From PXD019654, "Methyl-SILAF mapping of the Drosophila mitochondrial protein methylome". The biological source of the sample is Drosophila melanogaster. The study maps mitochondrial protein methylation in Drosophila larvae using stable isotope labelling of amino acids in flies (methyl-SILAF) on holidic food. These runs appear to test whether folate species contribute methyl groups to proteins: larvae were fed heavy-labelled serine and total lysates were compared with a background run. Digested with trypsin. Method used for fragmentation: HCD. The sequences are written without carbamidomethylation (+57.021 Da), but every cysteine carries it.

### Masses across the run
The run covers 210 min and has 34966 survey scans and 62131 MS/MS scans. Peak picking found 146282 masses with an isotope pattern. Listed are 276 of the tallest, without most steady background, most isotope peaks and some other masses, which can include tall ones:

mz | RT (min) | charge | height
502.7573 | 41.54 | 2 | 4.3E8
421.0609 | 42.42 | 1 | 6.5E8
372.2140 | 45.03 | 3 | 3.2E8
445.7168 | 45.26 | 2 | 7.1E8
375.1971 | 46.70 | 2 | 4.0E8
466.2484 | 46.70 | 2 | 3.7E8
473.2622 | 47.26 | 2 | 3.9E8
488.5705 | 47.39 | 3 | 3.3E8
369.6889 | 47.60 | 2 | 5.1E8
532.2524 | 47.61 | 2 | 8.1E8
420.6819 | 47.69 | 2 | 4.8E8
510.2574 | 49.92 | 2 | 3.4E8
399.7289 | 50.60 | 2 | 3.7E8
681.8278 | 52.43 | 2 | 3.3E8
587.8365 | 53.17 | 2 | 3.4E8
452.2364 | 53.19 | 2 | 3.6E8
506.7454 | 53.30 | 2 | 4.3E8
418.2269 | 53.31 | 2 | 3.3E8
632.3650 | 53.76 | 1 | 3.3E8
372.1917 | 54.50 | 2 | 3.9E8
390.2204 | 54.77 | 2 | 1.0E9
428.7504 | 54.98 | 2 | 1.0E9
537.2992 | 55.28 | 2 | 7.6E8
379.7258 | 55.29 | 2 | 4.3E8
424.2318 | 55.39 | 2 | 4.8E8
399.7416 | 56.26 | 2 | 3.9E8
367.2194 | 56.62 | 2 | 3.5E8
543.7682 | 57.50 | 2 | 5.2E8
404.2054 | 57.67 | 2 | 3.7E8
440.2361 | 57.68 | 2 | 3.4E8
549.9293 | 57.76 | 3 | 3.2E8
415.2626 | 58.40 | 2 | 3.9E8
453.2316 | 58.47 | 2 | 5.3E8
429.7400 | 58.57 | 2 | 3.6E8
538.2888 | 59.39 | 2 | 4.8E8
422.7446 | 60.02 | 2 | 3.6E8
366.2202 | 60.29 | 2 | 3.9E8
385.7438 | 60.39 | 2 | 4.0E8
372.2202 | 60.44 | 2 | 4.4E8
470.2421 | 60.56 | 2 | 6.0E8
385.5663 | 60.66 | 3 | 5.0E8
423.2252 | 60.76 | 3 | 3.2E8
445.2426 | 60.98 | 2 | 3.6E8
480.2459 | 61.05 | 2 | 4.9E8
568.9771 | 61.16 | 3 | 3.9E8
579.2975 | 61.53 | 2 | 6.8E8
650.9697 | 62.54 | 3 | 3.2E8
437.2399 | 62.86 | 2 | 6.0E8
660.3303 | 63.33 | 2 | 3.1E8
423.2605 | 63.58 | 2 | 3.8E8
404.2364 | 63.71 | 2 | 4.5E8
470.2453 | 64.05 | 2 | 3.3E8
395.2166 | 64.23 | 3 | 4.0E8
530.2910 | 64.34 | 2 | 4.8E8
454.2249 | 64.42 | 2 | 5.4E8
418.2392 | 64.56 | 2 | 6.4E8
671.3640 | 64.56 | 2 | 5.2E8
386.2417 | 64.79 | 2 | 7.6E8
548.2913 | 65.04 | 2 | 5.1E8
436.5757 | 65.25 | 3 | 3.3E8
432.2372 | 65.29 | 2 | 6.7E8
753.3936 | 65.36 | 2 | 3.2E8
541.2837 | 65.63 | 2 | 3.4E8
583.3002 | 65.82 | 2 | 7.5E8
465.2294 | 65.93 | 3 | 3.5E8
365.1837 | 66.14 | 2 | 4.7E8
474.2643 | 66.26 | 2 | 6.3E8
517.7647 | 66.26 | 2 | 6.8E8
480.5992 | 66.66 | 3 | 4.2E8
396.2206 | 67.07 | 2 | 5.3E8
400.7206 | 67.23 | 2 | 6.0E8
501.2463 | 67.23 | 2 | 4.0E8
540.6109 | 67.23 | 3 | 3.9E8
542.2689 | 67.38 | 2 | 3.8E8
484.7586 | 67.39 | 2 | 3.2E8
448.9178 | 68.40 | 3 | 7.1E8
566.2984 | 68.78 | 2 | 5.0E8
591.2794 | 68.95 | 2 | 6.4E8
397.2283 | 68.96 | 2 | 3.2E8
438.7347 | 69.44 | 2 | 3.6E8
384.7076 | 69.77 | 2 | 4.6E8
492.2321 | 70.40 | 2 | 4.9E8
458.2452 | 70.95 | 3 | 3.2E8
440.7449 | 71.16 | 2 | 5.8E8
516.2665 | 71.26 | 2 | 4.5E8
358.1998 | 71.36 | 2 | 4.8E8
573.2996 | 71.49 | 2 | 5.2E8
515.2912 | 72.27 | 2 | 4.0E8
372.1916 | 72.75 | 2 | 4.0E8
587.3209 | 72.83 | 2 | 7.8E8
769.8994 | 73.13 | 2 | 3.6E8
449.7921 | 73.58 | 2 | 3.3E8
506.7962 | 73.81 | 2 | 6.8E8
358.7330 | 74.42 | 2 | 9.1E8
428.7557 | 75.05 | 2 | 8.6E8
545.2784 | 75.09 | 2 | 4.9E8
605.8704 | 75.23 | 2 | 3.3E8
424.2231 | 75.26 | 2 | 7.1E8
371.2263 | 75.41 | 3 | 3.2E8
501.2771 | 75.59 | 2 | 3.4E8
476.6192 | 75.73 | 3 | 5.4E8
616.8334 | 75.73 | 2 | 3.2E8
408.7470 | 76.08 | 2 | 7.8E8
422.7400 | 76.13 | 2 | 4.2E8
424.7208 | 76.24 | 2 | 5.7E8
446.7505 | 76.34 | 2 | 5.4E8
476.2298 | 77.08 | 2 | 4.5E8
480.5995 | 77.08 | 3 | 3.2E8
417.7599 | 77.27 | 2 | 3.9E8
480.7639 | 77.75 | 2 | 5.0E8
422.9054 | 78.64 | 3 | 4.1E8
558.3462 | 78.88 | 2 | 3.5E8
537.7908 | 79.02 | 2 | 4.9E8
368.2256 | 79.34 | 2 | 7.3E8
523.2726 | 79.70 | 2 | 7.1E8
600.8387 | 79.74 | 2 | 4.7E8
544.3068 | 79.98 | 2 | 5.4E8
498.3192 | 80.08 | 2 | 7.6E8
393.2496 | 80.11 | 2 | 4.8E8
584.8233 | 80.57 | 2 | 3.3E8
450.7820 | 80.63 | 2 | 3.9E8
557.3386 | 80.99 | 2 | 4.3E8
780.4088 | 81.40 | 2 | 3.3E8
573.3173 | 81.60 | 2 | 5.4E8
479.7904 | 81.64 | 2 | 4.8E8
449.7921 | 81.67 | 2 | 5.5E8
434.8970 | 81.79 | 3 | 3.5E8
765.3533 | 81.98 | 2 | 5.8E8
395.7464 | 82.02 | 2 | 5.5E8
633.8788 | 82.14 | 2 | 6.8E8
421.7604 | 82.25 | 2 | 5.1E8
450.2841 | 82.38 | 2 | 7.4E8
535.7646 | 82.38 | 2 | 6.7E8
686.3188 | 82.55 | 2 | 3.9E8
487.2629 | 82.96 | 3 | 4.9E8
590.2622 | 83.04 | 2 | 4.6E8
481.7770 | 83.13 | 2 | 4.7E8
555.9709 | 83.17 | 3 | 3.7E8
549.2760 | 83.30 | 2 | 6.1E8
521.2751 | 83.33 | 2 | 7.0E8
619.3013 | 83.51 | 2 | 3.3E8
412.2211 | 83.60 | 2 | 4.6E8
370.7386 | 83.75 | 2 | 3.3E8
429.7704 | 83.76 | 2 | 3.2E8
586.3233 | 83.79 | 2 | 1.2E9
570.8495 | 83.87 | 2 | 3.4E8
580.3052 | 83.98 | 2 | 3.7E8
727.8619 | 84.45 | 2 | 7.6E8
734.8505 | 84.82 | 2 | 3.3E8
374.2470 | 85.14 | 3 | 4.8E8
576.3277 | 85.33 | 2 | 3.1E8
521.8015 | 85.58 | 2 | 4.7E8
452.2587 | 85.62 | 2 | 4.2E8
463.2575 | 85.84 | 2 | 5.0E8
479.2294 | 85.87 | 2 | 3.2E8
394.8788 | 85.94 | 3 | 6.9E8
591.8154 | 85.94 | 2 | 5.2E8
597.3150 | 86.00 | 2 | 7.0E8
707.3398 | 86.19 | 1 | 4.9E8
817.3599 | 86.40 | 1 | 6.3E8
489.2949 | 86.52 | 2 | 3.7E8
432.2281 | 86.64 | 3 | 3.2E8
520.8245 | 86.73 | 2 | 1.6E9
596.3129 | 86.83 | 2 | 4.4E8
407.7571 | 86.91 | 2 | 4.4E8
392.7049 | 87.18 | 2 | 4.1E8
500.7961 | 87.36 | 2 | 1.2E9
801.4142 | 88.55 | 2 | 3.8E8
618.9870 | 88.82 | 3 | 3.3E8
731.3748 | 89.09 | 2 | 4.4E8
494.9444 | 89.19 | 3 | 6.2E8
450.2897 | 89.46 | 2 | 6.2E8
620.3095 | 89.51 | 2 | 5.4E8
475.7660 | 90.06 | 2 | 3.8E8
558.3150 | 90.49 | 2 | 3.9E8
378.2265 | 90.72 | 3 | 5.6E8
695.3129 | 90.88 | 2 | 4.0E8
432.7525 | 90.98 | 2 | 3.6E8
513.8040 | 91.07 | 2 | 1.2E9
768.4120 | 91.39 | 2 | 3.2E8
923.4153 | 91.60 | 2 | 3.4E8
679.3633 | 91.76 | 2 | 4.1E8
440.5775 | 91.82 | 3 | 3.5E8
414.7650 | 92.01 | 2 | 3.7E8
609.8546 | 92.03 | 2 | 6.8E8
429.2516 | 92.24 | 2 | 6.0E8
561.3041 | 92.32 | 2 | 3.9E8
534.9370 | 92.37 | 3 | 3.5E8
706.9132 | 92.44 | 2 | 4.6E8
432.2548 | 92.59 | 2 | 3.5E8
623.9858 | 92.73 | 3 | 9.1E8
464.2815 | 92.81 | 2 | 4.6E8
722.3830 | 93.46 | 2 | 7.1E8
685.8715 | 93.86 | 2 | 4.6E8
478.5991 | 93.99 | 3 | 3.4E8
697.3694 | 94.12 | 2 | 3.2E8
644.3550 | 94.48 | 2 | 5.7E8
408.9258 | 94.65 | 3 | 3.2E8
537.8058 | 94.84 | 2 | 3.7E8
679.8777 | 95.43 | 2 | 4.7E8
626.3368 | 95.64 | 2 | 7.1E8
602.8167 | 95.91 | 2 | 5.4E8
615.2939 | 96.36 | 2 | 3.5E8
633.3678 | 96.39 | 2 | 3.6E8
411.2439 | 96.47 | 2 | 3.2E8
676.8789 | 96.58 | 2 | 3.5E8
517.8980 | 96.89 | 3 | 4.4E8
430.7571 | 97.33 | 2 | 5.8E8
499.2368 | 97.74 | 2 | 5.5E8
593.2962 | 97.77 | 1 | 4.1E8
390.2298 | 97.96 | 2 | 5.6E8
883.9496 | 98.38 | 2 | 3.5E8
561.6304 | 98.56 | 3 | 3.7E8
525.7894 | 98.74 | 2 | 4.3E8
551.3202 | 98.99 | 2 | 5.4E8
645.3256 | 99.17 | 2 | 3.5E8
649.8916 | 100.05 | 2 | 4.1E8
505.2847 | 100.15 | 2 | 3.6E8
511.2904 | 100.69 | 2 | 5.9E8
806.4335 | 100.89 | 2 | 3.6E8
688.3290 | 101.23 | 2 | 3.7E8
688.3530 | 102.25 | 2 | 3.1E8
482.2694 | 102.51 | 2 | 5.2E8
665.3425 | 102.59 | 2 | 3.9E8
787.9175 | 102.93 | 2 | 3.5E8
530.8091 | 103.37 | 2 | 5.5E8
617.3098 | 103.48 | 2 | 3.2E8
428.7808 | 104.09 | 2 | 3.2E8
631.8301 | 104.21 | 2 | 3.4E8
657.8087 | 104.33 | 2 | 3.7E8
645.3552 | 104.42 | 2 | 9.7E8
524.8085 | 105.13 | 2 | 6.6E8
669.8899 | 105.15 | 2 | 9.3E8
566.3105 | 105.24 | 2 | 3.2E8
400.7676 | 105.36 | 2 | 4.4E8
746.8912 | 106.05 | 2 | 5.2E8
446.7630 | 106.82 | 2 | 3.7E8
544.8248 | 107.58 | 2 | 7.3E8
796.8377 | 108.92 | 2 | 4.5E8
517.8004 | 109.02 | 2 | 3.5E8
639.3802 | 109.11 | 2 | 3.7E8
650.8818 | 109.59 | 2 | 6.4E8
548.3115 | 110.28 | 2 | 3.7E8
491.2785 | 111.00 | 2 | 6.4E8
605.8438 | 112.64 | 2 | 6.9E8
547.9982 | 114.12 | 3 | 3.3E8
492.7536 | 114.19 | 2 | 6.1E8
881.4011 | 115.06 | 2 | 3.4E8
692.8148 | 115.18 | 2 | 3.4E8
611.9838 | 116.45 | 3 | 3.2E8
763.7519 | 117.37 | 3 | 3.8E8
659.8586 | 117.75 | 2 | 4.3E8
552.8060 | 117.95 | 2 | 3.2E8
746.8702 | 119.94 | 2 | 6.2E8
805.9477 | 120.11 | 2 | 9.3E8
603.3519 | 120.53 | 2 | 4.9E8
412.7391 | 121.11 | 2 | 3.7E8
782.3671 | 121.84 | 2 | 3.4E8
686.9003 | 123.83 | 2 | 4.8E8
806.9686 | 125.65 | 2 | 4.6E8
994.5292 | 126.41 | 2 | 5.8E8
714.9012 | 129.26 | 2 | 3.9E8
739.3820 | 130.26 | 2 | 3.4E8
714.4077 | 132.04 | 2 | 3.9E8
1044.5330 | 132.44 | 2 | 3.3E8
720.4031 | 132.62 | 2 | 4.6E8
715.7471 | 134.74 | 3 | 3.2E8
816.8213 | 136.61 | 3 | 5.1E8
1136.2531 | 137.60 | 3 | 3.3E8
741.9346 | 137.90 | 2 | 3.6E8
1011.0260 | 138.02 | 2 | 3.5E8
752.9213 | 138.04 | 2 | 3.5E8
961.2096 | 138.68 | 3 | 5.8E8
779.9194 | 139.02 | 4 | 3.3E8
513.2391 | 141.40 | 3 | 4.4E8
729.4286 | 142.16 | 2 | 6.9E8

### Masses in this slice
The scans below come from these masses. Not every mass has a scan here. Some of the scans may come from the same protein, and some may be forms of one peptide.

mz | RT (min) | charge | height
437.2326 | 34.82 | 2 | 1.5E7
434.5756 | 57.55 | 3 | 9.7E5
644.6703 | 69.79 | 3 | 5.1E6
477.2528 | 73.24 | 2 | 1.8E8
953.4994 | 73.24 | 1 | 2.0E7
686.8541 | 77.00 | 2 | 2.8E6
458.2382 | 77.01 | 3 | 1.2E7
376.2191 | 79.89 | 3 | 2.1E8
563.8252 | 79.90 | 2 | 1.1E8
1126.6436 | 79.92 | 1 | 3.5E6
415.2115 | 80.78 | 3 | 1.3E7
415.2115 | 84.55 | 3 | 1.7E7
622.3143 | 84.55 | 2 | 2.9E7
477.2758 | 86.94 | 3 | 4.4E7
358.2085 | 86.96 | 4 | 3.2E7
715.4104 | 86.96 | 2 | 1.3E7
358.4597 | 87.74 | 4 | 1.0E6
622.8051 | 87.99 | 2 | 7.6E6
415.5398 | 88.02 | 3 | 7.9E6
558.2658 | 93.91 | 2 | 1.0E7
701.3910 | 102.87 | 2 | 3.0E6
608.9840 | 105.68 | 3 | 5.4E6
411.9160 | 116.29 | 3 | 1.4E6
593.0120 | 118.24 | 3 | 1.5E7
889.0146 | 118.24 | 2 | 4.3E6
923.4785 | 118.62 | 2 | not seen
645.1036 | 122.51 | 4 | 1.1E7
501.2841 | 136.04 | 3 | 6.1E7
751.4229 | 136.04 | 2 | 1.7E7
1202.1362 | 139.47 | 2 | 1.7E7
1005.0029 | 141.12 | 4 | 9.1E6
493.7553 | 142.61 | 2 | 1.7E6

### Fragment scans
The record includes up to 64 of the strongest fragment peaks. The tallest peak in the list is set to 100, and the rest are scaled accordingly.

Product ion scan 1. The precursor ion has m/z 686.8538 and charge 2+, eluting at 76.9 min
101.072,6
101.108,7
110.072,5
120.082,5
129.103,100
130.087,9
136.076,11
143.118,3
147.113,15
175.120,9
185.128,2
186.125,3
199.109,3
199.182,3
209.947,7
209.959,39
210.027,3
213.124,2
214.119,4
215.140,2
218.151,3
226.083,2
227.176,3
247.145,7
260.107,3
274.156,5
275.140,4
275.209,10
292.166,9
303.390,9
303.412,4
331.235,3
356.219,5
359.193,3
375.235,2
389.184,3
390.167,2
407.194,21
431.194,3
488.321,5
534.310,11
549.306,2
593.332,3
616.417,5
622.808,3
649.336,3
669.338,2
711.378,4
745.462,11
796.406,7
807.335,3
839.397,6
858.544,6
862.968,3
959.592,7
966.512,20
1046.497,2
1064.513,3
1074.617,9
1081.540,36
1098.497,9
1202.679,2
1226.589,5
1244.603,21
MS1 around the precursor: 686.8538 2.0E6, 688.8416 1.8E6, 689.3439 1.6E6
Putative IDs:
1) KYN(deam)GIFDCVKK [0.99]
Peaks accounted for:
- y1-H2O, 129.103
- y9, 1081.540
- y10, 1244.603
- b3, 407.194
- y8, 966.512
- y1, 147.113
- Imm-Y, 136.076
- y4, 534.310
- y2, 275.209
- b2, 292.166
- b9, 1098.497
- y1-NH3, 130.087
- y6, 796.406
- a1, 101.108
- b7, 839.397
- b10, 1226.589
- Imm-F, 120.082
- b2-H2O, 274.156
- b2-NH3, 275.140
- b3-H2O, 389.184
- y9-NH3, 1064.513
- y5, 649.336
- y10 2+, 622.808
- internal-CV, 260.107
- b3-NH3, 390.167

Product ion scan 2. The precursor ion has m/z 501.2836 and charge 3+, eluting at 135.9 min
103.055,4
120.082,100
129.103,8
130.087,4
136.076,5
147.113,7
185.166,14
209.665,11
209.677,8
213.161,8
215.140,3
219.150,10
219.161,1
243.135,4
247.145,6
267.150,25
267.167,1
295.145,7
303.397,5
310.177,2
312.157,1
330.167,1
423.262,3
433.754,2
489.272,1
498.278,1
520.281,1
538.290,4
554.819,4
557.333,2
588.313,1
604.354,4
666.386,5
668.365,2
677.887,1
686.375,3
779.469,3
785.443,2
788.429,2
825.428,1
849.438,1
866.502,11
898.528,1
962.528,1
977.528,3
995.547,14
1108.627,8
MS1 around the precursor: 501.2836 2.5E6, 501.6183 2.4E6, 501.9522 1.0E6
Putative IDs:
1) FFVLESLKDLYK [0.99]
Peaks accounted for:
- Imm-F, 120.082
- a2, 267.150
- internal-VL-CO, 185.166
- y8, 995.547
- y7, 866.502
- internal-FV-CO, 219.150
- internal-VL, 213.161
- y9, 1108.627
- y1-H2O, 129.103
- y1, 147.113
- b2, 295.145
- internal-FV, 247.145
- Imm-Y, 136.076
- y5, 666.386
- y1-NH3, 130.087
- y10 2+, 604.354
- y4, 538.290
- y9 2+, 554.819
- internal-LE, 243.135
- internal-LE-CO, 215.140
- y8-H2O, 977.528
- y3, 423.262
- y6, 779.469
- y2, 310.177
- y7 2+, 433.754
- y4-H2O, 520.281
- internal-LES-H2O, 312.157
- y8-H2O 2+, 489.272
- internal-LES, 330.167
- y8 2+, 498.278
- y11 2+, 677.887

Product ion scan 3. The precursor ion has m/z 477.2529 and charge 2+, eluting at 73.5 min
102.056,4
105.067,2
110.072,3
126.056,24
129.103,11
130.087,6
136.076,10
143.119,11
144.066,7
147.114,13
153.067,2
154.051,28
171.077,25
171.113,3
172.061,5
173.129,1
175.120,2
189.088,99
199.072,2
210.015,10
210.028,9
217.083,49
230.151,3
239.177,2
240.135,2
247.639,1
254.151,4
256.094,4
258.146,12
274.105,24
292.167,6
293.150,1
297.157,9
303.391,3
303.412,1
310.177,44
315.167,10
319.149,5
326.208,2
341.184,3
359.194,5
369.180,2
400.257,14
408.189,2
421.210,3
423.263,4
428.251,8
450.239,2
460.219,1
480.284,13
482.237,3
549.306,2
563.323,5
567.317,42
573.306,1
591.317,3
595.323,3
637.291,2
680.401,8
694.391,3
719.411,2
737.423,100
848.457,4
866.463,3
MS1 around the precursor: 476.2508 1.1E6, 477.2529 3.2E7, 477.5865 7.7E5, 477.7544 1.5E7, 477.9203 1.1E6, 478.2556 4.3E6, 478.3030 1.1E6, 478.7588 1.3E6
Putative IDs:
1) SEGISGIYK [0.99]
Peaks accounted for:
- y7, 737.423
- a2, 189.088
- b2, 217.083
- y2, 310.177
- y5, 567.317
- b3, 274.105
- y1, 147.114
- y4, 480.284
- internal-GIS, 258.146
- y1-H2O, 129.103
- internal-GI-CO, 143.119
- Imm-Y, 136.076
- internal-GISG, 315.167
- y6, 680.401
- y2-H2O, 292.167
- y1-NH3, 130.087
- Imm-E, 102.056
- y8-H2O, 848.457
- b3-H2O, 256.094
- y3, 423.263
- internal-GI, 171.113
- y8, 866.463
- internal-SGIY, 421.210
- y7-H2O, 719.411
- b2-H2O, 199.072
- y5-H2O, 549.306
- b4-H2O, 369.180
- internal-GIS-H2O, 240.135
- y2-NH3, 293.150

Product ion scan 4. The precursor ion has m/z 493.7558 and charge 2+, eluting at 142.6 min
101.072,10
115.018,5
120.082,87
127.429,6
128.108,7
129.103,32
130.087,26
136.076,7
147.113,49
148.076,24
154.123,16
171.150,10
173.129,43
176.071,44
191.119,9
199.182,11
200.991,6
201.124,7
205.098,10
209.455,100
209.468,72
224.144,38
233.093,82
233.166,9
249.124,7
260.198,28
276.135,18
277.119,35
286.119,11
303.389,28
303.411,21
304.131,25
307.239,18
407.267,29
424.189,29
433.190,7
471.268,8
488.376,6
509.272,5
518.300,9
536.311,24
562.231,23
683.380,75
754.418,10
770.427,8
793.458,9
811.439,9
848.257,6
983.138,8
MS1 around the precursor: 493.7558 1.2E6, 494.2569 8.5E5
Putative IDs:
1) (fo)-FGAFEFLK [0.90]
Peaks accounted for:
- Imm-F, 120.082
- b2, 233.093
- y5, 683.380
- y1, 147.113
- b1, 176.071
- internal-FE, 277.119
- y1-H2O, 129.103
- y3, 407.267
- internal-FEF, 424.189
- y2, 260.198
- y1-NH3, 130.087
- b3, 304.131
- y4, 536.311
- a1, 148.076
- b5-H2O, 562.231
- a3, 276.135
- b3-H2O, 286.119
- y6, 754.418
- a2, 205.098
- y4-H2O, 518.300
- y7, 811.439
- internal-FE-CO, 249.124
- b4-H2O, 433.190

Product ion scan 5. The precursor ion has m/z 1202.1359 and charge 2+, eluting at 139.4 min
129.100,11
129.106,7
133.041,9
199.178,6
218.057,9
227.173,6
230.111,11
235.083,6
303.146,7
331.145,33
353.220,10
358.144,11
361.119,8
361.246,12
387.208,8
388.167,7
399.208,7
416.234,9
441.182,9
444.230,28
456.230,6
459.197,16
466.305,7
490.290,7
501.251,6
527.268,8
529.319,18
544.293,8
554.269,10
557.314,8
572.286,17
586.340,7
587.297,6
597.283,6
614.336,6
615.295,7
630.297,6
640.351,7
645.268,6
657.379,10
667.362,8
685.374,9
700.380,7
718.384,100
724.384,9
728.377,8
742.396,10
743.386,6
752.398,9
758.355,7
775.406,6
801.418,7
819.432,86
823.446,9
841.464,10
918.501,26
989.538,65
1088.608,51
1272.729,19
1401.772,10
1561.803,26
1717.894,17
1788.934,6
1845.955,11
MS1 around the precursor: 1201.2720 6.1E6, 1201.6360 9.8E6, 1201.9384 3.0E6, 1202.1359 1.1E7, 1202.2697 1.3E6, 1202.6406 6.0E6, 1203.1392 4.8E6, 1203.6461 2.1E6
Putative IDs:
1) LLCGLGAGVCEAIVAVTPMETIK picked at isotope +1 [0.99]
Peaks accounted for:
- y6, 718.384
- y7, 819.432
- y9, 989.538
- y10, 1088.608
- internal-LCG, 331.145
- b4, 444.230
- y14, 1561.803
- y8, 918.501
- y12, 1272.729
- a5, 529.319
- y16, 1717.894
- y3, 361.246
- y18, 1845.955
- internal-PME, 358.144
- y13, 1401.772
- b8, 742.396
- b9, 841.464
- a7, 657.379
- a4, 416.234
- b8-H2O, 724.384
- b7, 685.374
- b9-H2O, 823.446
- internal-CEA, 361.119
- b5, 557.314
- b3, 387.208
- b7-H2O, 667.362
- y4, 490.290
- y7-H2O, 801.418
- a6, 586.340
- y6-H2O, 700.380
- internal-CGLG, 388.167
- b6, 614.336
- y17, 1788.934

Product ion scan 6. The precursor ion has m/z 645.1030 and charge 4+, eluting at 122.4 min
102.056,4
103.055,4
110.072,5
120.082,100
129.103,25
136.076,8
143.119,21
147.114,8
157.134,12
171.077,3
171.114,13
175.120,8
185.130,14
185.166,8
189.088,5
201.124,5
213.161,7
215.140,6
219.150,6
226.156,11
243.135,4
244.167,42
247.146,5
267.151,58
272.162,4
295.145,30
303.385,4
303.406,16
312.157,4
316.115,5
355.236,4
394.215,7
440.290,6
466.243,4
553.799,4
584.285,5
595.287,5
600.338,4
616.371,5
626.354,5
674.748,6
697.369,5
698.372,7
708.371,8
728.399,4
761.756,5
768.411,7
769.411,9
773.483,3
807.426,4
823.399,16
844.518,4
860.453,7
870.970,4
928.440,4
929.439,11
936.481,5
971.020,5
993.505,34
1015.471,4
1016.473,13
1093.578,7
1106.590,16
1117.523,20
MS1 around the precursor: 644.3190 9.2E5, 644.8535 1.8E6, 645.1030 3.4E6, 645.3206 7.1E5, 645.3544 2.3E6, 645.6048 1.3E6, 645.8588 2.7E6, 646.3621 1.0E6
Putative IDs:
1) FFVLESLKDLYKGDDHTKPVPK picked at isotope +1 [0.90]
Peaks accounted for:
- Imm-F, 120.082
- a2, 267.151
- y2, 244.167
- b2, 295.145
- y1-H2O, 129.103
- y2-H2O, 226.156
- y1, 147.114
- internal-VL-CO, 185.166
- Imm-Y, 136.076
- internal-VL, 213.161
- b3, 394.215
- y10, 1093.578
- internal-FV-CO, 219.150
- y4, 440.290
- internal-LE-CO, 215.140
- Imm-H, 110.072
- internal-SL, 201.124
- internal-FV, 247.146
- y19 3+, 728.399
- Imm-E, 102.056
- internal-LE, 243.135
- y15 2+, 870.970

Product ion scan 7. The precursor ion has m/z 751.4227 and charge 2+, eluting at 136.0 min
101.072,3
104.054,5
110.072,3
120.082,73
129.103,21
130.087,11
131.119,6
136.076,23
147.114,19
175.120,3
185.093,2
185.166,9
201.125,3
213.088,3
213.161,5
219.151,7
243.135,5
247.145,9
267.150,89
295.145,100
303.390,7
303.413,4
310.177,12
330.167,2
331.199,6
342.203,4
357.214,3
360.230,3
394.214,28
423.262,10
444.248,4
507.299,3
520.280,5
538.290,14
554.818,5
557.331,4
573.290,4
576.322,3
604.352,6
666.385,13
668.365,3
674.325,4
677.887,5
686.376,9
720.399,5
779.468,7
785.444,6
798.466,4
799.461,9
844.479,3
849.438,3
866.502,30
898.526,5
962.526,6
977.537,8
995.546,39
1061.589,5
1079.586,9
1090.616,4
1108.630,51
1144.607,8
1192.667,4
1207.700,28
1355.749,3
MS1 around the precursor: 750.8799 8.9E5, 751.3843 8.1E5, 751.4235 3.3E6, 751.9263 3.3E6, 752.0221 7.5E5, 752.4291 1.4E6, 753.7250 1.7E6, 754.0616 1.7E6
The same neutral mass as scan 2, in a different charge state and at about the same time. The peaks in common include scan 2's y5, y6, y7, y8, y9, y9 2+, y10 2+ and y11 2+.
Putative IDs:
1) FFVLESLKDLYK [0.99]
Peaks accounted for:
- b2, 295.145
- a2, 267.150
- Imm-F, 120.082
- y9, 1108.630
- y8, 995.546
- y7, 866.502
- b3, 394.214
- y10, 1207.700
- Imm-Y, 136.076
- y1-H2O, 129.103
- y1, 147.114
- y4, 538.290
- y5, 666.385
- y2, 310.177
- y1-NH3, 130.087
- y3, 423.262
- internal-VL-CO, 185.166
- b9, 1079.586
- internal-FV, 247.145
- y8-H2O, 977.537
- internal-FV-CO, 219.151
- y6, 779.468
- y10 2+, 604.352
- y4-H2O, 520.280
- internal-VL, 213.161
- internal-LE, 243.135
- y9 2+, 554.818
- y11 2+, 677.887
- internal-SLKD, 444.248
- internal-VLE, 342.203
- b10, 1192.667
- y9-H2O, 1090.616
- internal-FVL, 360.230
- b4, 507.299
- internal-LKD, 357.214
- internal-SL, 201.125
- internal-LES, 330.167

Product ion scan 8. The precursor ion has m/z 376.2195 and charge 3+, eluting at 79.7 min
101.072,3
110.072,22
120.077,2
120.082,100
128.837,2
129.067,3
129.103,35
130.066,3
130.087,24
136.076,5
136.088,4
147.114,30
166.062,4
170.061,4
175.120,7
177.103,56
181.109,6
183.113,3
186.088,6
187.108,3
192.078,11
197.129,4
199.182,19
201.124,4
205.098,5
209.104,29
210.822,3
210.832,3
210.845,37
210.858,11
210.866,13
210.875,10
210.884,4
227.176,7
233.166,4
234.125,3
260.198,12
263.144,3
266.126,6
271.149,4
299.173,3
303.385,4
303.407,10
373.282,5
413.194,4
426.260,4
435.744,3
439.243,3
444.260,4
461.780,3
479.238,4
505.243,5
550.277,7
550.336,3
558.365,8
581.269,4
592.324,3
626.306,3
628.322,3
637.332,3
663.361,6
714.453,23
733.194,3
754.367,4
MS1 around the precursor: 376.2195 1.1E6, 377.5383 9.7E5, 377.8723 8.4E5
Putative IDs:
1) GFAHGVGQIIK [0.99]
Peaks accounted for:
- Imm-F, 120.082
- a2, 177.103
- y1-H2O, 129.103
- y1, 147.114
- internal-AH, 209.104
- y1-NH3, 130.087
- y7, 714.453
- Imm-H, 110.072
- internal-II-CO, 199.182
- y2, 260.198
- y5, 558.365
- internal-II, 227.176
- internal-GQ, 186.088
- internal-AH-CO, 181.109
- internal-AHG, 266.126
- b2, 205.098
- y3, 373.282
- b4, 413.194
- b8, 754.367
- y8 2+, 426.260
- y9 2+, 461.780
- internal-GQI, 299.173
- b7, 626.306
- Imm-Q, 101.072

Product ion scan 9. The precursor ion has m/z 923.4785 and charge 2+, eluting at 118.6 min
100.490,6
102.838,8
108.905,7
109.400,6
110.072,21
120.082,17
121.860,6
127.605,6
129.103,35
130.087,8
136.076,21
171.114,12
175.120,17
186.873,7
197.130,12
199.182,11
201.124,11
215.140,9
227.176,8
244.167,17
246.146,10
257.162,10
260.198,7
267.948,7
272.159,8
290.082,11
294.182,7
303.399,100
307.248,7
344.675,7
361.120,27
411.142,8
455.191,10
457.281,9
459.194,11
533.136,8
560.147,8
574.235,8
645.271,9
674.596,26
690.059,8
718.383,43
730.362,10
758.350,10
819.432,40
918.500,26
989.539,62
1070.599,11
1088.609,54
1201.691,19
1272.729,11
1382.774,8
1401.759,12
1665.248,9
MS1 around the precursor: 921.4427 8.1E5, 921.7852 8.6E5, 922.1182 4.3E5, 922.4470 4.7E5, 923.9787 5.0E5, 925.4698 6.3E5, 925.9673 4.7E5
Putative IDs:
1) GAGVCEAIVAVTPMETIK [0.99]
Peaks accounted for:
- y9, 989.539
- y10, 1088.609
- y6, 718.383
- y7, 819.432
- y1-H2O, 129.103
- internal-CEA, 361.120
- y8, 918.500
- y11, 1201.691
- y12, 1272.729
- y10-H2O, 1070.599
- internal-TPME, 459.194
- b8, 758.350
- a8, 730.362
- b7, 645.271
- y1-NH3, 130.087
- b6, 574.235
- internal-AVT, 272.159
- y2, 260.198

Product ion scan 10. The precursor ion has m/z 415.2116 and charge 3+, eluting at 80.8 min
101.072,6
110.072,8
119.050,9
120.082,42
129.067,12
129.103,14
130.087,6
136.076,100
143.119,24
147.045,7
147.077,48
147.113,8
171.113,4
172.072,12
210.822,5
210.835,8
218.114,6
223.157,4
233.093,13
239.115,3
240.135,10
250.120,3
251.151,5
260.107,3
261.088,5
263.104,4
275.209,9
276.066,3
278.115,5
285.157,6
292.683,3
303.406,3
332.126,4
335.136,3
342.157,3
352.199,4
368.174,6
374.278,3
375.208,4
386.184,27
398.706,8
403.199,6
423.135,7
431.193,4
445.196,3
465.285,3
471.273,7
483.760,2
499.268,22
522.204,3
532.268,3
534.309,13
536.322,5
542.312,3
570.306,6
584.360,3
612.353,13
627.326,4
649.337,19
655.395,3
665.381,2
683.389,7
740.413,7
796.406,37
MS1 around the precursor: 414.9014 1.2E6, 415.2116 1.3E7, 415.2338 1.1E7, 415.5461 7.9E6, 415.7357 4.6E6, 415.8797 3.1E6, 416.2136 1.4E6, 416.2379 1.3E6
Compared with scan 1, the neutral mass is about 129.08 Da lighter. Recurring here: that scan's y1, y2, y4, y5 and y6. Shifted by that mass: that scan's b3 to 278.115 (b2 here).
Putative IDs:
1) YNGIFDCVKK [0.99]
Peaks accounted for:
- Imm-Y, 136.076
- Imm-F, 120.082
- y6, 796.406
- internal-GI-CO, 143.119
- y5, 649.337
- y1-H2O, 129.103
- y4, 534.309
- internal-NG, 172.072
- y2, 275.209
- y1, 147.113
- y6 2+, 398.706
- internal-FDC, 423.135
- internal-NGI, 285.157
- y1-NH3, 130.087
- b2, 278.115
- b2-NH3, 261.088
- b4-NH3, 431.193
- internal-GI, 171.113
- internal-FD, 263.104
- b3, 335.136
- internal-FDCV, 522.204
- internal-DC, 276.066
- a2, 250.120
- b2-H2O, 260.107
- y3, 374.278
- y9-NH3 2+, 532.268
- y8 2+, 483.760

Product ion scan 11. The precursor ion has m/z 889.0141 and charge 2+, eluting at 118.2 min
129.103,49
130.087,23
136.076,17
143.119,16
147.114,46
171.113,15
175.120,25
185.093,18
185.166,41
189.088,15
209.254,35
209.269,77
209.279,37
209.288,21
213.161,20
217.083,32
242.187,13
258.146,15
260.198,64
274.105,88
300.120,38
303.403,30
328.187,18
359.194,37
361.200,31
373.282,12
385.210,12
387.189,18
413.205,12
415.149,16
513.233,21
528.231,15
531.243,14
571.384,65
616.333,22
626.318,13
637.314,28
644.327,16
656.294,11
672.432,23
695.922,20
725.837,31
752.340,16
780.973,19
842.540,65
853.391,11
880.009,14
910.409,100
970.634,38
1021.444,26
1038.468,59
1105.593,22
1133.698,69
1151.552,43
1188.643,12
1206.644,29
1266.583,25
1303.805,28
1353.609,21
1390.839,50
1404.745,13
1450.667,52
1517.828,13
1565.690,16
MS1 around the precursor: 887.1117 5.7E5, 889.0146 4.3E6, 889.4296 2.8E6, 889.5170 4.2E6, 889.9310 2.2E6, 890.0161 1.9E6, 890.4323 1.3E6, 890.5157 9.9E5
Compared with scan 3, this peptide measures about 823.52 Da heavier. Shared peaks include that scan's b2, b3 and y1. Shifted by that mass: that scan's y2 to 1133.698 (y10 here), y4 to 1303.805 (y12 here), y5 to 1390.839 (y13 here).
Putative IDs:
1) SEGISGIYKGLTPTILK [0.99]
Peaks accounted for:
- b3, 274.105
- y10, 1133.698
- y8, 842.540
- y5, 571.384
- y2, 260.198
- y13, 1390.839
- y1-H2O, 129.103
- y1, 147.114
- y9, 970.634
- a4, 359.194
- b2, 217.083
- b12, 1206.644
- y12, 1303.805
- y6, 672.432
- y1-NH3, 130.087
- a7, 616.333
- b11, 1105.593
- b6-H2O, 513.233
- y13 2+, 695.922
- y15 2+, 780.973
- b4, 387.189
- Imm-Y, 136.076
- internal-GI-CO, 143.119
- b7, 644.327
- internal-GIS, 258.146
- internal-GI, 171.113
- a2, 189.088
- b6, 531.243
- precursor-H2O 2+, 880.009
- y2-H2O, 242.187
- b15, 1517.828
- b14, 1404.745
- b7-H2O, 626.318
- y3, 373.282
Likely co-fragmented peptide: LVDPSDLQGTDFEWR, 2+, precursor 889.43. Ions: y1 175.120, b2 213.161, b3 328.187, y2 361.200, y4 637.314, y5 752.340, y6 853.391, y7 910.409, y8 1038.468, y9 1151.552, y10 1266.583, y11 1353.609, y12 1450.667, y13 1565.690

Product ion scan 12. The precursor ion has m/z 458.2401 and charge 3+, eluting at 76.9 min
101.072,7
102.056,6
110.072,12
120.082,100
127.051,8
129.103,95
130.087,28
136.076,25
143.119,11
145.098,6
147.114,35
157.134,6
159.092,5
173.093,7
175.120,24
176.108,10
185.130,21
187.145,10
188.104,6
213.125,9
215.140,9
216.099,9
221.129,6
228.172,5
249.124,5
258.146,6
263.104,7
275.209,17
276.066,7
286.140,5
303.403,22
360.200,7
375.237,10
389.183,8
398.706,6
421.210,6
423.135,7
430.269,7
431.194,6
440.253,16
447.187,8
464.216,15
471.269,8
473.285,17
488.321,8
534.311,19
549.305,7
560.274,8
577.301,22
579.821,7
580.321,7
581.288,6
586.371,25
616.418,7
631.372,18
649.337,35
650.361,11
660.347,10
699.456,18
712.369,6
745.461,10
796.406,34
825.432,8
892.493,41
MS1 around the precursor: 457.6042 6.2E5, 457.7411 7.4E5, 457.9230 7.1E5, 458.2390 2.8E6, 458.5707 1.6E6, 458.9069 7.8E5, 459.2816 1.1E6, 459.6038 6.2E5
Same neutral mass as scan 1, at another charge and at about the same time. Recurring here: that scan's y1, y2, y4, y5 and y6.
Putative IDs:
1) KYN(deam)GIFDCVKK [0.90]
Peaks accounted for:
- Imm-F, 120.082
- y1-H2O, 129.103
- y5, 649.337
- y1, 147.114
- y6, 796.406
- y1-NH3, 130.087
- Imm-Y, 136.076
- b5, 577.301
- y4, 534.311
- y2, 275.209
- b4, 464.216
- b4-NH3, 447.187
- b3-H2O, 389.183
- b5-NH3, 560.274
- internal-FDC, 423.135
- a5, 549.305
- y6 2+, 398.706
- internal-N(deam)GI, 286.140

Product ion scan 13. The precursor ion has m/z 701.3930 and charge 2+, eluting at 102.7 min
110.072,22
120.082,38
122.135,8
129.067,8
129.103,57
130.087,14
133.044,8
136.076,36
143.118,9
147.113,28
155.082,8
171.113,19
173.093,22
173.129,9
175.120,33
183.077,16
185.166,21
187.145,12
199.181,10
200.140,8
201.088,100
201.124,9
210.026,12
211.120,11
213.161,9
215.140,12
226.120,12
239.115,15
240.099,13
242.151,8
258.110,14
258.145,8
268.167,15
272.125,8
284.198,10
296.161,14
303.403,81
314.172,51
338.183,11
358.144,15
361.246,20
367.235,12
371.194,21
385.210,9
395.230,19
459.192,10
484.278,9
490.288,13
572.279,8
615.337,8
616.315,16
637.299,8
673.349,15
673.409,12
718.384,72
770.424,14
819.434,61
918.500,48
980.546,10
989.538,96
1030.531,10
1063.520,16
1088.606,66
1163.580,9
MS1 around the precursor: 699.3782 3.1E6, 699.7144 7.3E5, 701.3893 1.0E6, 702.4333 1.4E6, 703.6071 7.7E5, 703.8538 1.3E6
Compared with scan 9, the neutral mass is about 444.17 Da lighter. Shared peaks include that scan's y6, y7, y8, y9 and y10. Shifted by that mass: that scan's b8 to 314.172 (b3 here).
Putative IDs:
1) EAIVAVTPMETIK [0.99]
Peaks accounted for:
- b2, 201.088
- y9, 989.538
- y6, 718.384
- y10, 1088.606
- y7, 819.434
- y1-H2O, 129.103
- b3, 314.172
- y8, 918.500
- y1, 147.113
- a2, 173.093
- internal-IV-CO, 185.166
- y3, 361.246
- internal-VA, 171.113
- b4-H2O, 395.230
- b2-H2O, 183.077
- internal-PME, 358.144
- y1-NH3, 130.087
- b3-H2O, 296.161
- y4, 490.288
- internal-TI-CO, 187.145
- internal-TI, 215.140
- internal-TPME, 459.192
- internal-AIV, 284.198
- b5, 484.278
- internal-VA-CO, 143.118
- internal-VT, 201.124
- internal-VT-CO, 173.129
- internal-IV, 213.161
- internal-PMETI, 572.279

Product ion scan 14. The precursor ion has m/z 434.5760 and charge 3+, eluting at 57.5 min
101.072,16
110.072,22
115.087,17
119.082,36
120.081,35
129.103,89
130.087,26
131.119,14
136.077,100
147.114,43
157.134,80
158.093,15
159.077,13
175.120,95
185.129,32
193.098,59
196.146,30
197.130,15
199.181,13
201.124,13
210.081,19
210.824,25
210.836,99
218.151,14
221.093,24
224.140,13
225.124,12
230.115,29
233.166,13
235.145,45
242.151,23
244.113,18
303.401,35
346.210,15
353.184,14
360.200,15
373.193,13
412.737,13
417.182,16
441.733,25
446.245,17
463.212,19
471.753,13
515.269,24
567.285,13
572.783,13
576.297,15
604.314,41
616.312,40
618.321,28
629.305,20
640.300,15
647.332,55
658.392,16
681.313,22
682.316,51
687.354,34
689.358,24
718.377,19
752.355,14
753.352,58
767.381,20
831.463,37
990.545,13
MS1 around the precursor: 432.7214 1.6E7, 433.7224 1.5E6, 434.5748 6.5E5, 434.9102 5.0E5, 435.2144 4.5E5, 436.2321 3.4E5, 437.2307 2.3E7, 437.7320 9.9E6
Putative IDs:
1) TQLQLDEKGAAK [0.90]
Peaks accounted for:
- y1-H2O, 129.103
- y1, 147.114
- y8, 831.463
- b2, 230.115
- y1-NH3, 130.087
- y7, 718.377
- Imm-Q, 101.072
- y4, 346.210
- y2, 218.151
- y9-NH3 2+, 471.753
- y2-NH3, 201.124

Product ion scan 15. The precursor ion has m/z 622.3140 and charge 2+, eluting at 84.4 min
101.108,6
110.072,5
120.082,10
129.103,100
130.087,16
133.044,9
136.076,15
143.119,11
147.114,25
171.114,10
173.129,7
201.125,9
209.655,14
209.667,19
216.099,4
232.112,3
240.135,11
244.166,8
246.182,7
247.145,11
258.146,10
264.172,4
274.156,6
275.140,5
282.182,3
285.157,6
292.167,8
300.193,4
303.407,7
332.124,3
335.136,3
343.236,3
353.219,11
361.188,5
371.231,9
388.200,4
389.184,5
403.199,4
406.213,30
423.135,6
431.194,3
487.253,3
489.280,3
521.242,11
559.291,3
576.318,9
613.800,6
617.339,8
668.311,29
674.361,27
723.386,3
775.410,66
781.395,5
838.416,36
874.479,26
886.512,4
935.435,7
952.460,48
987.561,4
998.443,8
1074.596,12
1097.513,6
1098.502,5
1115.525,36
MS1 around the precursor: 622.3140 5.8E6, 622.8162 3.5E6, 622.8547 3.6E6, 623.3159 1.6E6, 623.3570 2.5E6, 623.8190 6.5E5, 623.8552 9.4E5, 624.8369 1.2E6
Against scan 1, this peptide measures about 129.08 Da lighter. The peaks in common include that scan's b2 and y1. Moved by the same mass: scan 1's b10 to 1097.513 (b9 here), y9 to 952.460 (y8 here), y10 to 1115.525 (y9 here).
Putative IDs:
1) KYNGIFDCVK [0.99]
Peaks accounted for:
- y1-H2O, 129.103
- y8, 952.460
- b7, 838.416
- y9, 1115.525
- b3, 406.213
- y5, 668.311
- y1, 147.114
- y1-NH3, 130.087
- Imm-Y, 136.076
- y4, 521.242
- internal-GI-CO, 143.119
- internal-GI, 171.114
- Imm-F, 120.082
- b5, 576.318
- Imm-C(cam), 133.044
- b2, 292.167
- b8, 998.443
- y2, 246.182
- y8-NH3, 935.435
- internal-NGI, 285.157
- b9, 1097.513
- precursor-NH3 2+, 613.800
- b2-H2O, 274.156
- internal-FDC, 423.135
- a1, 101.108
- b2-NH3, 275.140
- y6, 781.395
- b3-NH3, 389.184
- y9-NH3, 1098.502
- b3-H2O, 388.200
- a2, 264.172
- b6, 723.386
- internal-YNG, 335.136
- b5-NH3, 559.291

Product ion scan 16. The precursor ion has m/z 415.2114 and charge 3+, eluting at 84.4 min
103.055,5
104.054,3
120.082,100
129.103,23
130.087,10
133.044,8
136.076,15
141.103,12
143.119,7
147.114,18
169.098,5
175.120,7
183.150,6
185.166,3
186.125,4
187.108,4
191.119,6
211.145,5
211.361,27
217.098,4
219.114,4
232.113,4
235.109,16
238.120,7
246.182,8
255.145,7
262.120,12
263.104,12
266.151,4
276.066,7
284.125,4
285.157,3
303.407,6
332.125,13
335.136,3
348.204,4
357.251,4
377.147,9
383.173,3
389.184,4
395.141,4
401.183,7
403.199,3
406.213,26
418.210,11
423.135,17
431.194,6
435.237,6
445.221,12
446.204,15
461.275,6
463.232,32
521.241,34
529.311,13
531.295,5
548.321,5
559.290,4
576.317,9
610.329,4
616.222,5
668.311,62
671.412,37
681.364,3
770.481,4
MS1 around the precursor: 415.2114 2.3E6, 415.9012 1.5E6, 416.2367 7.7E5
Same neutral mass as scan 15, at another charge and at about the same time. The peaks in common include scan 15's b3, b5, y1, y2, y4 and y5.
Putative IDs:
1) KYNGIFDCVK [0.99]
Peaks accounted for:
- Imm-F, 120.082
- y5, 668.311
- y4, 521.241
- b4, 463.232
- b3, 406.213
- y1-H2O, 129.103
- y1, 147.114
- internal-FDC, 423.135
- internal-FD-CO, 235.109
- Imm-Y, 136.076
- b4-NH3, 446.204
- b4-H2O, 445.221
- internal-FD, 263.104
- y1-NH3, 130.087
- b5, 576.317
- Imm-C(cam), 133.044
- y2, 246.182
- internal-DC, 276.066
- a4, 435.237
- a5, 548.321
- b5-NH3, 559.290
- b3-NH3, 389.184
- internal-YNG, 335.136
- internal-NGI, 285.157

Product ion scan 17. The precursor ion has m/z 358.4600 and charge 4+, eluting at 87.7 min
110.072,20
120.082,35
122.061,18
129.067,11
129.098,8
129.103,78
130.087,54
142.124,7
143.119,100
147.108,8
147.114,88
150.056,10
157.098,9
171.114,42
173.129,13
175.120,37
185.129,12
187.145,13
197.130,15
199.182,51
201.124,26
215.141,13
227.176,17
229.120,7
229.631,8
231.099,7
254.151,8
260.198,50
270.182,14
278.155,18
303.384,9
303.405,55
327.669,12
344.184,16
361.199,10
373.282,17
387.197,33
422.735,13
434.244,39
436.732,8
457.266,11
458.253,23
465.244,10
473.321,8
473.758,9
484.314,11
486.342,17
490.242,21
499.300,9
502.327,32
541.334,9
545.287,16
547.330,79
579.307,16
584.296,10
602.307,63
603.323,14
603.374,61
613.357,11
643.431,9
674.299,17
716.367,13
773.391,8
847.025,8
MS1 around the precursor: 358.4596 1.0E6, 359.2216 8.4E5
Putative IDs:
1) FRGFAHGVGQIIK picked at isotope +1 [0.98]
Peaks accounted for:
- y1, 147.114
- y1-H2O, 129.103
- y1-NH3, 130.087
- y2, 260.198
- Imm-F, 120.082
- b7 2+, 387.197
- Imm-H, 110.072
- y3, 373.282
- b5, 579.307
- y3 2+, 187.145
- b6, 716.367
- y4-NH3, 484.314
- b3, 361.199
- b9 2+, 465.244
- y5-NH3, 541.334
- b7, 773.391
- b8 2+, 436.732

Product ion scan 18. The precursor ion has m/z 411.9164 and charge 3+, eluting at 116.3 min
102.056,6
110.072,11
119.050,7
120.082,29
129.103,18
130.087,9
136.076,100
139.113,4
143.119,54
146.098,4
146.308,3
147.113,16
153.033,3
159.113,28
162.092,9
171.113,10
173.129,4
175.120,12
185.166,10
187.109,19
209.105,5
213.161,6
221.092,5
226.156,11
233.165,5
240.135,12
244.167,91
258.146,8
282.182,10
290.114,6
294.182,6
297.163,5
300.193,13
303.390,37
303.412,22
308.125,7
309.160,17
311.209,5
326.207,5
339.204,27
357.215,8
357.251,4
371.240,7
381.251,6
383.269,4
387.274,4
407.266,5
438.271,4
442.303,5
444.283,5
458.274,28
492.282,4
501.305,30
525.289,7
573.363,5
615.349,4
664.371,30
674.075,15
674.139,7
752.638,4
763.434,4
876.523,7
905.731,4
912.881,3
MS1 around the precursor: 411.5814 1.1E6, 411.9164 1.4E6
Putative IDs:
1) GLSVLVYGSIPK picked at isotope +1 [0.99]
Peaks accounted for:
- Imm-Y, 136.076
- y2, 244.167
- a2, 143.119
- y6, 664.371
- y5, 501.305
- internal-SV-CO, 159.113
- b4-H2O, 339.204
- internal-SV, 187.109
- y1-H2O, 129.103
- y1, 147.113
- internal-LSV, 300.193
- b3-H2O, 240.135
- y2-H2O, 226.156
- internal-LSV-H2O, 282.182
- internal-VL-CO, 185.166
- b2, 171.113
- y1-NH3, 130.087
- b4, 357.215
- b3, 258.146
- internal-YGS, 308.125
- y8, 876.523
- internal-VL, 213.161
- internal-YGS-H2O, 290.114
- y4, 444.283
- internal-YG, 221.092
- y7, 763.434
- y3, 357.251

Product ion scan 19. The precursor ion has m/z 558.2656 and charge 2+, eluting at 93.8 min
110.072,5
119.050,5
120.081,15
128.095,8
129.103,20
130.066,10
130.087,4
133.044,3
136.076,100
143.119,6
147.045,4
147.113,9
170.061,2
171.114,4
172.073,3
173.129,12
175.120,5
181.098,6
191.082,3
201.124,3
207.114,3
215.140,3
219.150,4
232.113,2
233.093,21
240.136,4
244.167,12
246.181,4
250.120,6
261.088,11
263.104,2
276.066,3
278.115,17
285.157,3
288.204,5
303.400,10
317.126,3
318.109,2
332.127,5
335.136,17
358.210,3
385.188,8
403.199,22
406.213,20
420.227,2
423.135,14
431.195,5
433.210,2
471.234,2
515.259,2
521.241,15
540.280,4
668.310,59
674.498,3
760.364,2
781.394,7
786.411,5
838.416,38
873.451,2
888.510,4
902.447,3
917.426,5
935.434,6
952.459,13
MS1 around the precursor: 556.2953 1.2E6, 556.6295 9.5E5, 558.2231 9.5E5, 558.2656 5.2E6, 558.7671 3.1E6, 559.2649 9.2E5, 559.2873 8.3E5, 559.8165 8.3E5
Relative to scan 16, the neutral mass is about 128.10 Da lighter. Recurring here: scan 16's y1, y2, y4 and y5. Shifted by that mass: that scan's b3 to 278.115 (b2 here), b4 to 335.136 (b3 here).
Putative IDs:
1) YNGIFDCVK [0.99]
Peaks accounted for:
- Imm-Y, 136.076
- y5, 668.310
- y7, 838.416
- y1-H2O, 129.103
- y3, 406.213
- b3, 335.136
- b2, 278.115
- Imm-F, 120.081
- y4, 521.241
- internal-FDC, 423.135
- y8, 952.459
- b2-NH3, 261.088
- y1, 147.113
- y6, 781.394
- a2, 250.120
- internal-GI-CO, 143.119
- y8-NH3, 935.434
- b4-NH3, 431.195
- y1-NH3, 130.087
- y2, 246.181
- internal-GI, 171.114
- internal-NGI, 285.157
- internal-DC, 276.066
- b3-H2O, 317.126
- Imm-C(cam), 133.044
- internal-NG, 172.073
- internal-FD, 263.104
- b3-NH3, 318.109
- internal-GIFD, 433.210

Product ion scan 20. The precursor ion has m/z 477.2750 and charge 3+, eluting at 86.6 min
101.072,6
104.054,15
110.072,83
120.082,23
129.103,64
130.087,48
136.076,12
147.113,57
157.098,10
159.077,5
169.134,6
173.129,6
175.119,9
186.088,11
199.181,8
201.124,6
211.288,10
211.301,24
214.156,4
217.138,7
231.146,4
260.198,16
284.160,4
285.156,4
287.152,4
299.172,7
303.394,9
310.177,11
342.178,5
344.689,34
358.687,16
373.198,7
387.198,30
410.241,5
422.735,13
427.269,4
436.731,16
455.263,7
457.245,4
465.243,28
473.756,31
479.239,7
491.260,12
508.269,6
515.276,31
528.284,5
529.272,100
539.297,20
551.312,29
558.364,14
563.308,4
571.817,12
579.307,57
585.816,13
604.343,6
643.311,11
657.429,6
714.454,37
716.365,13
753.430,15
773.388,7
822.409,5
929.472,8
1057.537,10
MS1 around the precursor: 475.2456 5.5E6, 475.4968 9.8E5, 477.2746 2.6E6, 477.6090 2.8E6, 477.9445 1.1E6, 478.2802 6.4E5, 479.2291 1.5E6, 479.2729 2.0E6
Against scan 8, this peptide measures about 303.17 Da heavier. Recurring here: that scan's y1, y2, y5 and y7. Shifted by that mass: scan 8's b2 to 508.269 (b4 here), b4 to 716.365 (b6 here), b7 to 929.472 (b9 here), b8 to 1057.537 (b10 here).
Putative IDs:
1) FRGFAHGVGQIIK [0.99]
Peaks accounted for:
- b10 2+, 529.272
- Imm-H, 110.072
- y1-H2O, 129.103
- b5, 579.307
- y1, 147.113
- y1-NH3, 130.087
- y7, 714.454
- b7 2+, 387.198
- a5, 551.312
- b9 2+, 465.243
- Imm-F, 120.082
- y2, 260.198
- b8 2+, 436.731
- b6 2+, 358.687
- y5, 558.364
- b6, 716.365
- b11 2+, 585.816
- internal-GQ, 186.088
- internal-GV, 157.098
- b10, 1057.537
- b9, 929.472
- internal-GQI, 299.172
- b7, 773.388
- b4, 508.269
- y6, 657.429
- Imm-Q, 101.072
- b2-NH3, 287.152
Likely co-fragmented peptide: VNAGHVPGTDVGPVISAASR, 4+, precursor 476.76. Ions: y1 175.119, b3 285.156, b4 342.178, b5 479.239, y5 491.260, y6 604.343

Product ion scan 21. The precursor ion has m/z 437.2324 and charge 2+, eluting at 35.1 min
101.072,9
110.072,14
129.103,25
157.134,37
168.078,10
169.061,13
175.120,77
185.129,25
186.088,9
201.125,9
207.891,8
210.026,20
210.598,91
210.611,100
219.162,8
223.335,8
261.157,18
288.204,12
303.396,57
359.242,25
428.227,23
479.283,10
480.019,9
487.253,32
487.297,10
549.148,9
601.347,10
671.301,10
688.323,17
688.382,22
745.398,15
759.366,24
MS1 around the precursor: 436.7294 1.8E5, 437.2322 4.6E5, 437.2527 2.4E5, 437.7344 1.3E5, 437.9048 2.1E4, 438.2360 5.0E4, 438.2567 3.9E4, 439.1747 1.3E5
Putative IDs:
1) QGSNQAIR [0.99]
Peaks accounted for:
- y1, 175.120
- y3, 359.242
- precursor-H2O 2+, 428.227
- y6, 688.382
- y7, 745.398
- b2-NH3, 169.061
- y2, 288.204
- y5, 601.347
- y4, 487.297
- b2-H2O, 168.078
- a1, 101.072
- b2, 186.088

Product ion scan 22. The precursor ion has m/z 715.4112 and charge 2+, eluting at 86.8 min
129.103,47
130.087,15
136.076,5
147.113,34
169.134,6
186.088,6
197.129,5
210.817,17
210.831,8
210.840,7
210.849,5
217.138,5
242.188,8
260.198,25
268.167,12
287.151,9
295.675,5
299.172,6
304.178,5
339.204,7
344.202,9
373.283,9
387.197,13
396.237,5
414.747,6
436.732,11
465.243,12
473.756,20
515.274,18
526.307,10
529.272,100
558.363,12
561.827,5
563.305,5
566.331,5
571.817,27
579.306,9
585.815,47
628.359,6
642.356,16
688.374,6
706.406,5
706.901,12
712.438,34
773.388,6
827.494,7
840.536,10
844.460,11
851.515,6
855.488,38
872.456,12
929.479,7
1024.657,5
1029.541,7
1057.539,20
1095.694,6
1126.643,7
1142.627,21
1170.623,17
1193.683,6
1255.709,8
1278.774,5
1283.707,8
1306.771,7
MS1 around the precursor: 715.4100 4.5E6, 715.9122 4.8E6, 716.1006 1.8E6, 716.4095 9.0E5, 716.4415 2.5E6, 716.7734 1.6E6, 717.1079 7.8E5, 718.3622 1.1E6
The same neutral mass as scan 20, in a different charge state and at about the same time. Shared peaks include scan 20's b9, b9 2+, b10, b10 2+, b11 2+, y1, y2 and y5.
Putative IDs:
1) FRGFAHGVGQIIK [0.99]
Peaks accounted for:
- b10 2+, 529.272
- b11 2+, 585.815
- y1-H2O, 129.103
- y1, 147.113
- y2, 260.198
- a11, 1142.627
- b10, 1057.539
- b11, 1170.623
- b12 2+, 642.356
- y1-NH3, 130.087
- b7 2+, 387.197
- b8, 872.456
- b9 2+, 465.243
- y5, 558.363
- precursor-NH3 2+, 706.901
- b8 2+, 436.732
- a8, 844.460
- y3, 373.283
- b2-NH3, 287.151
- b5, 579.306
- b12, 1283.707
- a12, 1255.709
- y2-H2O, 242.188
- a10, 1029.541
- b9, 929.479
- y11, 1126.643
- b7, 773.388
- y8, 851.515
- internal-GQI, 299.172
- internal-GQ, 186.088
- precursor-H2O 2+, 706.406
- b2, 304.178
Likely co-fragmented peptide: AAPRPPPPAPVAALKPAVAQVK, 3+, precursor 716.10. Ions: b4 396.237, y7 712.438, y8 840.536, b9 855.488, y10 1024.657, y11 1095.694, b13 1193.683, b14 1306.771

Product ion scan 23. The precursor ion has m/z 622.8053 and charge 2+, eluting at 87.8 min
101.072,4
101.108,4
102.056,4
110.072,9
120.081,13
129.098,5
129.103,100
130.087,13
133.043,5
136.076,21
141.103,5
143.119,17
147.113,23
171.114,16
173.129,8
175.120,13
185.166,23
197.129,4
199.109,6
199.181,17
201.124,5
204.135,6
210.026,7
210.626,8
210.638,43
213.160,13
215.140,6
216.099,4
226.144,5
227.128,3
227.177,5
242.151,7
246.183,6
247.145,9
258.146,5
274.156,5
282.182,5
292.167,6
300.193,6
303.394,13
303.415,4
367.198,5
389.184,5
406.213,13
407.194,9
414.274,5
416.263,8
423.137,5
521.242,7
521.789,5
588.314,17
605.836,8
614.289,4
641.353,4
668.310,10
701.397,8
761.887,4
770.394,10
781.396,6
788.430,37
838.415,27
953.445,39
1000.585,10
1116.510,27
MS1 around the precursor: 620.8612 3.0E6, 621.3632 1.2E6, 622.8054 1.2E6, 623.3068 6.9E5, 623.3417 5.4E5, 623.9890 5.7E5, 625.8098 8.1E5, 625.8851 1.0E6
Compared with scan 15, this peptide measures about 0.98 Da heavier. The peaks in common include that scan's b2, y1, y2, y4, y5 and y6. Moved by the same mass: that scan's b3 to 407.194, y8 to 953.445, y9 to 1116.510.
Putative IDs:
1) KYN(deam)GIFDCVK [0.99]
Peaks accounted for:
- y1-H2O, 129.103
- y8, 953.445
- y9, 1116.510
- y7, 838.415
- y1, 147.113
- Imm-Y, 136.076
- Imm-F, 120.081
- y1-NH3, 130.087
- y3, 406.213
- y5, 668.310
- b3, 407.194
- y4, 521.242
- y2, 246.183
- b2, 292.167
- y6, 781.396
- internal-FDC, 423.137
- b3-H2O, 389.184
- b2-H2O, 274.156
- Imm-C(cam), 133.043
- a1, 101.108
- precursor-NH3 2+, 614.289

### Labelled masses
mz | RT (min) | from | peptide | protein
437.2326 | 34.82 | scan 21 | QGSNQAIR | sea
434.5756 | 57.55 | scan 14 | TQLQLDEKGAAK | sea
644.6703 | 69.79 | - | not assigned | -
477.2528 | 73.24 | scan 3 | SEGISGIYK | sea
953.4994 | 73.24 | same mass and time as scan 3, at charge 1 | SEGISGIYK | sea
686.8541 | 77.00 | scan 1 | KYN(deam)GIFDCVKK | sea
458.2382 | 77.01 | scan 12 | KYN(deam)GIFDCVKK | sea
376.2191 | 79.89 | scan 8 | GFAHGVGQIIK | sea
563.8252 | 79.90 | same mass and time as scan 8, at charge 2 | GFAHGVGQIIK | sea
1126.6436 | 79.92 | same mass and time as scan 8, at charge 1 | GFAHGVGQIIK | sea
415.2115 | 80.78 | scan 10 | YNGIFDCVKK | sea
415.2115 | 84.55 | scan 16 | KYNGIFDCVK | sea
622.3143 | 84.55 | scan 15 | KYNGIFDCVK | sea
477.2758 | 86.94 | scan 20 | FRGFAHGVGQIIK | sea
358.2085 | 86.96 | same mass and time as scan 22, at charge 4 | FRGFAHGVGQIIK | sea
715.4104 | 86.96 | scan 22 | FRGFAHGVGQIIK | sea
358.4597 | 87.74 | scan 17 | FRGFAHGVGQIIK picked at isotope +1 | sea
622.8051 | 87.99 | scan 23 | KYN(deam)GIFDCVK | sea
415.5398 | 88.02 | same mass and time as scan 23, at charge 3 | KYN(deam)GIFDCVK | sea
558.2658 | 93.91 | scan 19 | YNGIFDCVK | sea
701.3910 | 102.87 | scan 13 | EAIVAVTPMETIK | sea
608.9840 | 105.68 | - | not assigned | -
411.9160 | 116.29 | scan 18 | GLSVLVYGSIPK picked at isotope +1 | sea
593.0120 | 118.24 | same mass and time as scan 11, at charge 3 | SEGISGIYKGLTPTILK | sea
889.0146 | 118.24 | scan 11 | SEGISGIYKGLTPTILK | sea
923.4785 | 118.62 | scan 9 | GAGVCEAIVAVTPMETIK | sea
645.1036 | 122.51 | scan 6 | FFVLESLKDLYKGDDHTKPVPK picked at isotope +1 | sea
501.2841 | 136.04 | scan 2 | FFVLESLKDLYK | sea
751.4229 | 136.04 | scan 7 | FFVLESLKDLYK | sea
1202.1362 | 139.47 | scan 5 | LLCGLGAGVCEAIVAVTPMETIK picked at isotope +1 | sea
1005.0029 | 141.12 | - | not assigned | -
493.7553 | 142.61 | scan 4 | (fo)-FGAFEFLK | sea

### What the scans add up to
- Scans 1, 2, 3, 4, 5, 6, 7, 8, 9, 10, 11, 12, 13, 14, 15, 16, 17, 18, 19, 20, 21, 22 and 23: 17 peptides of Citrate transport protein (sea, Q7KSQ0). These scans cover residues 59-81, 94-105, 110-117, 133-155 and 169-228 of its 317 residues.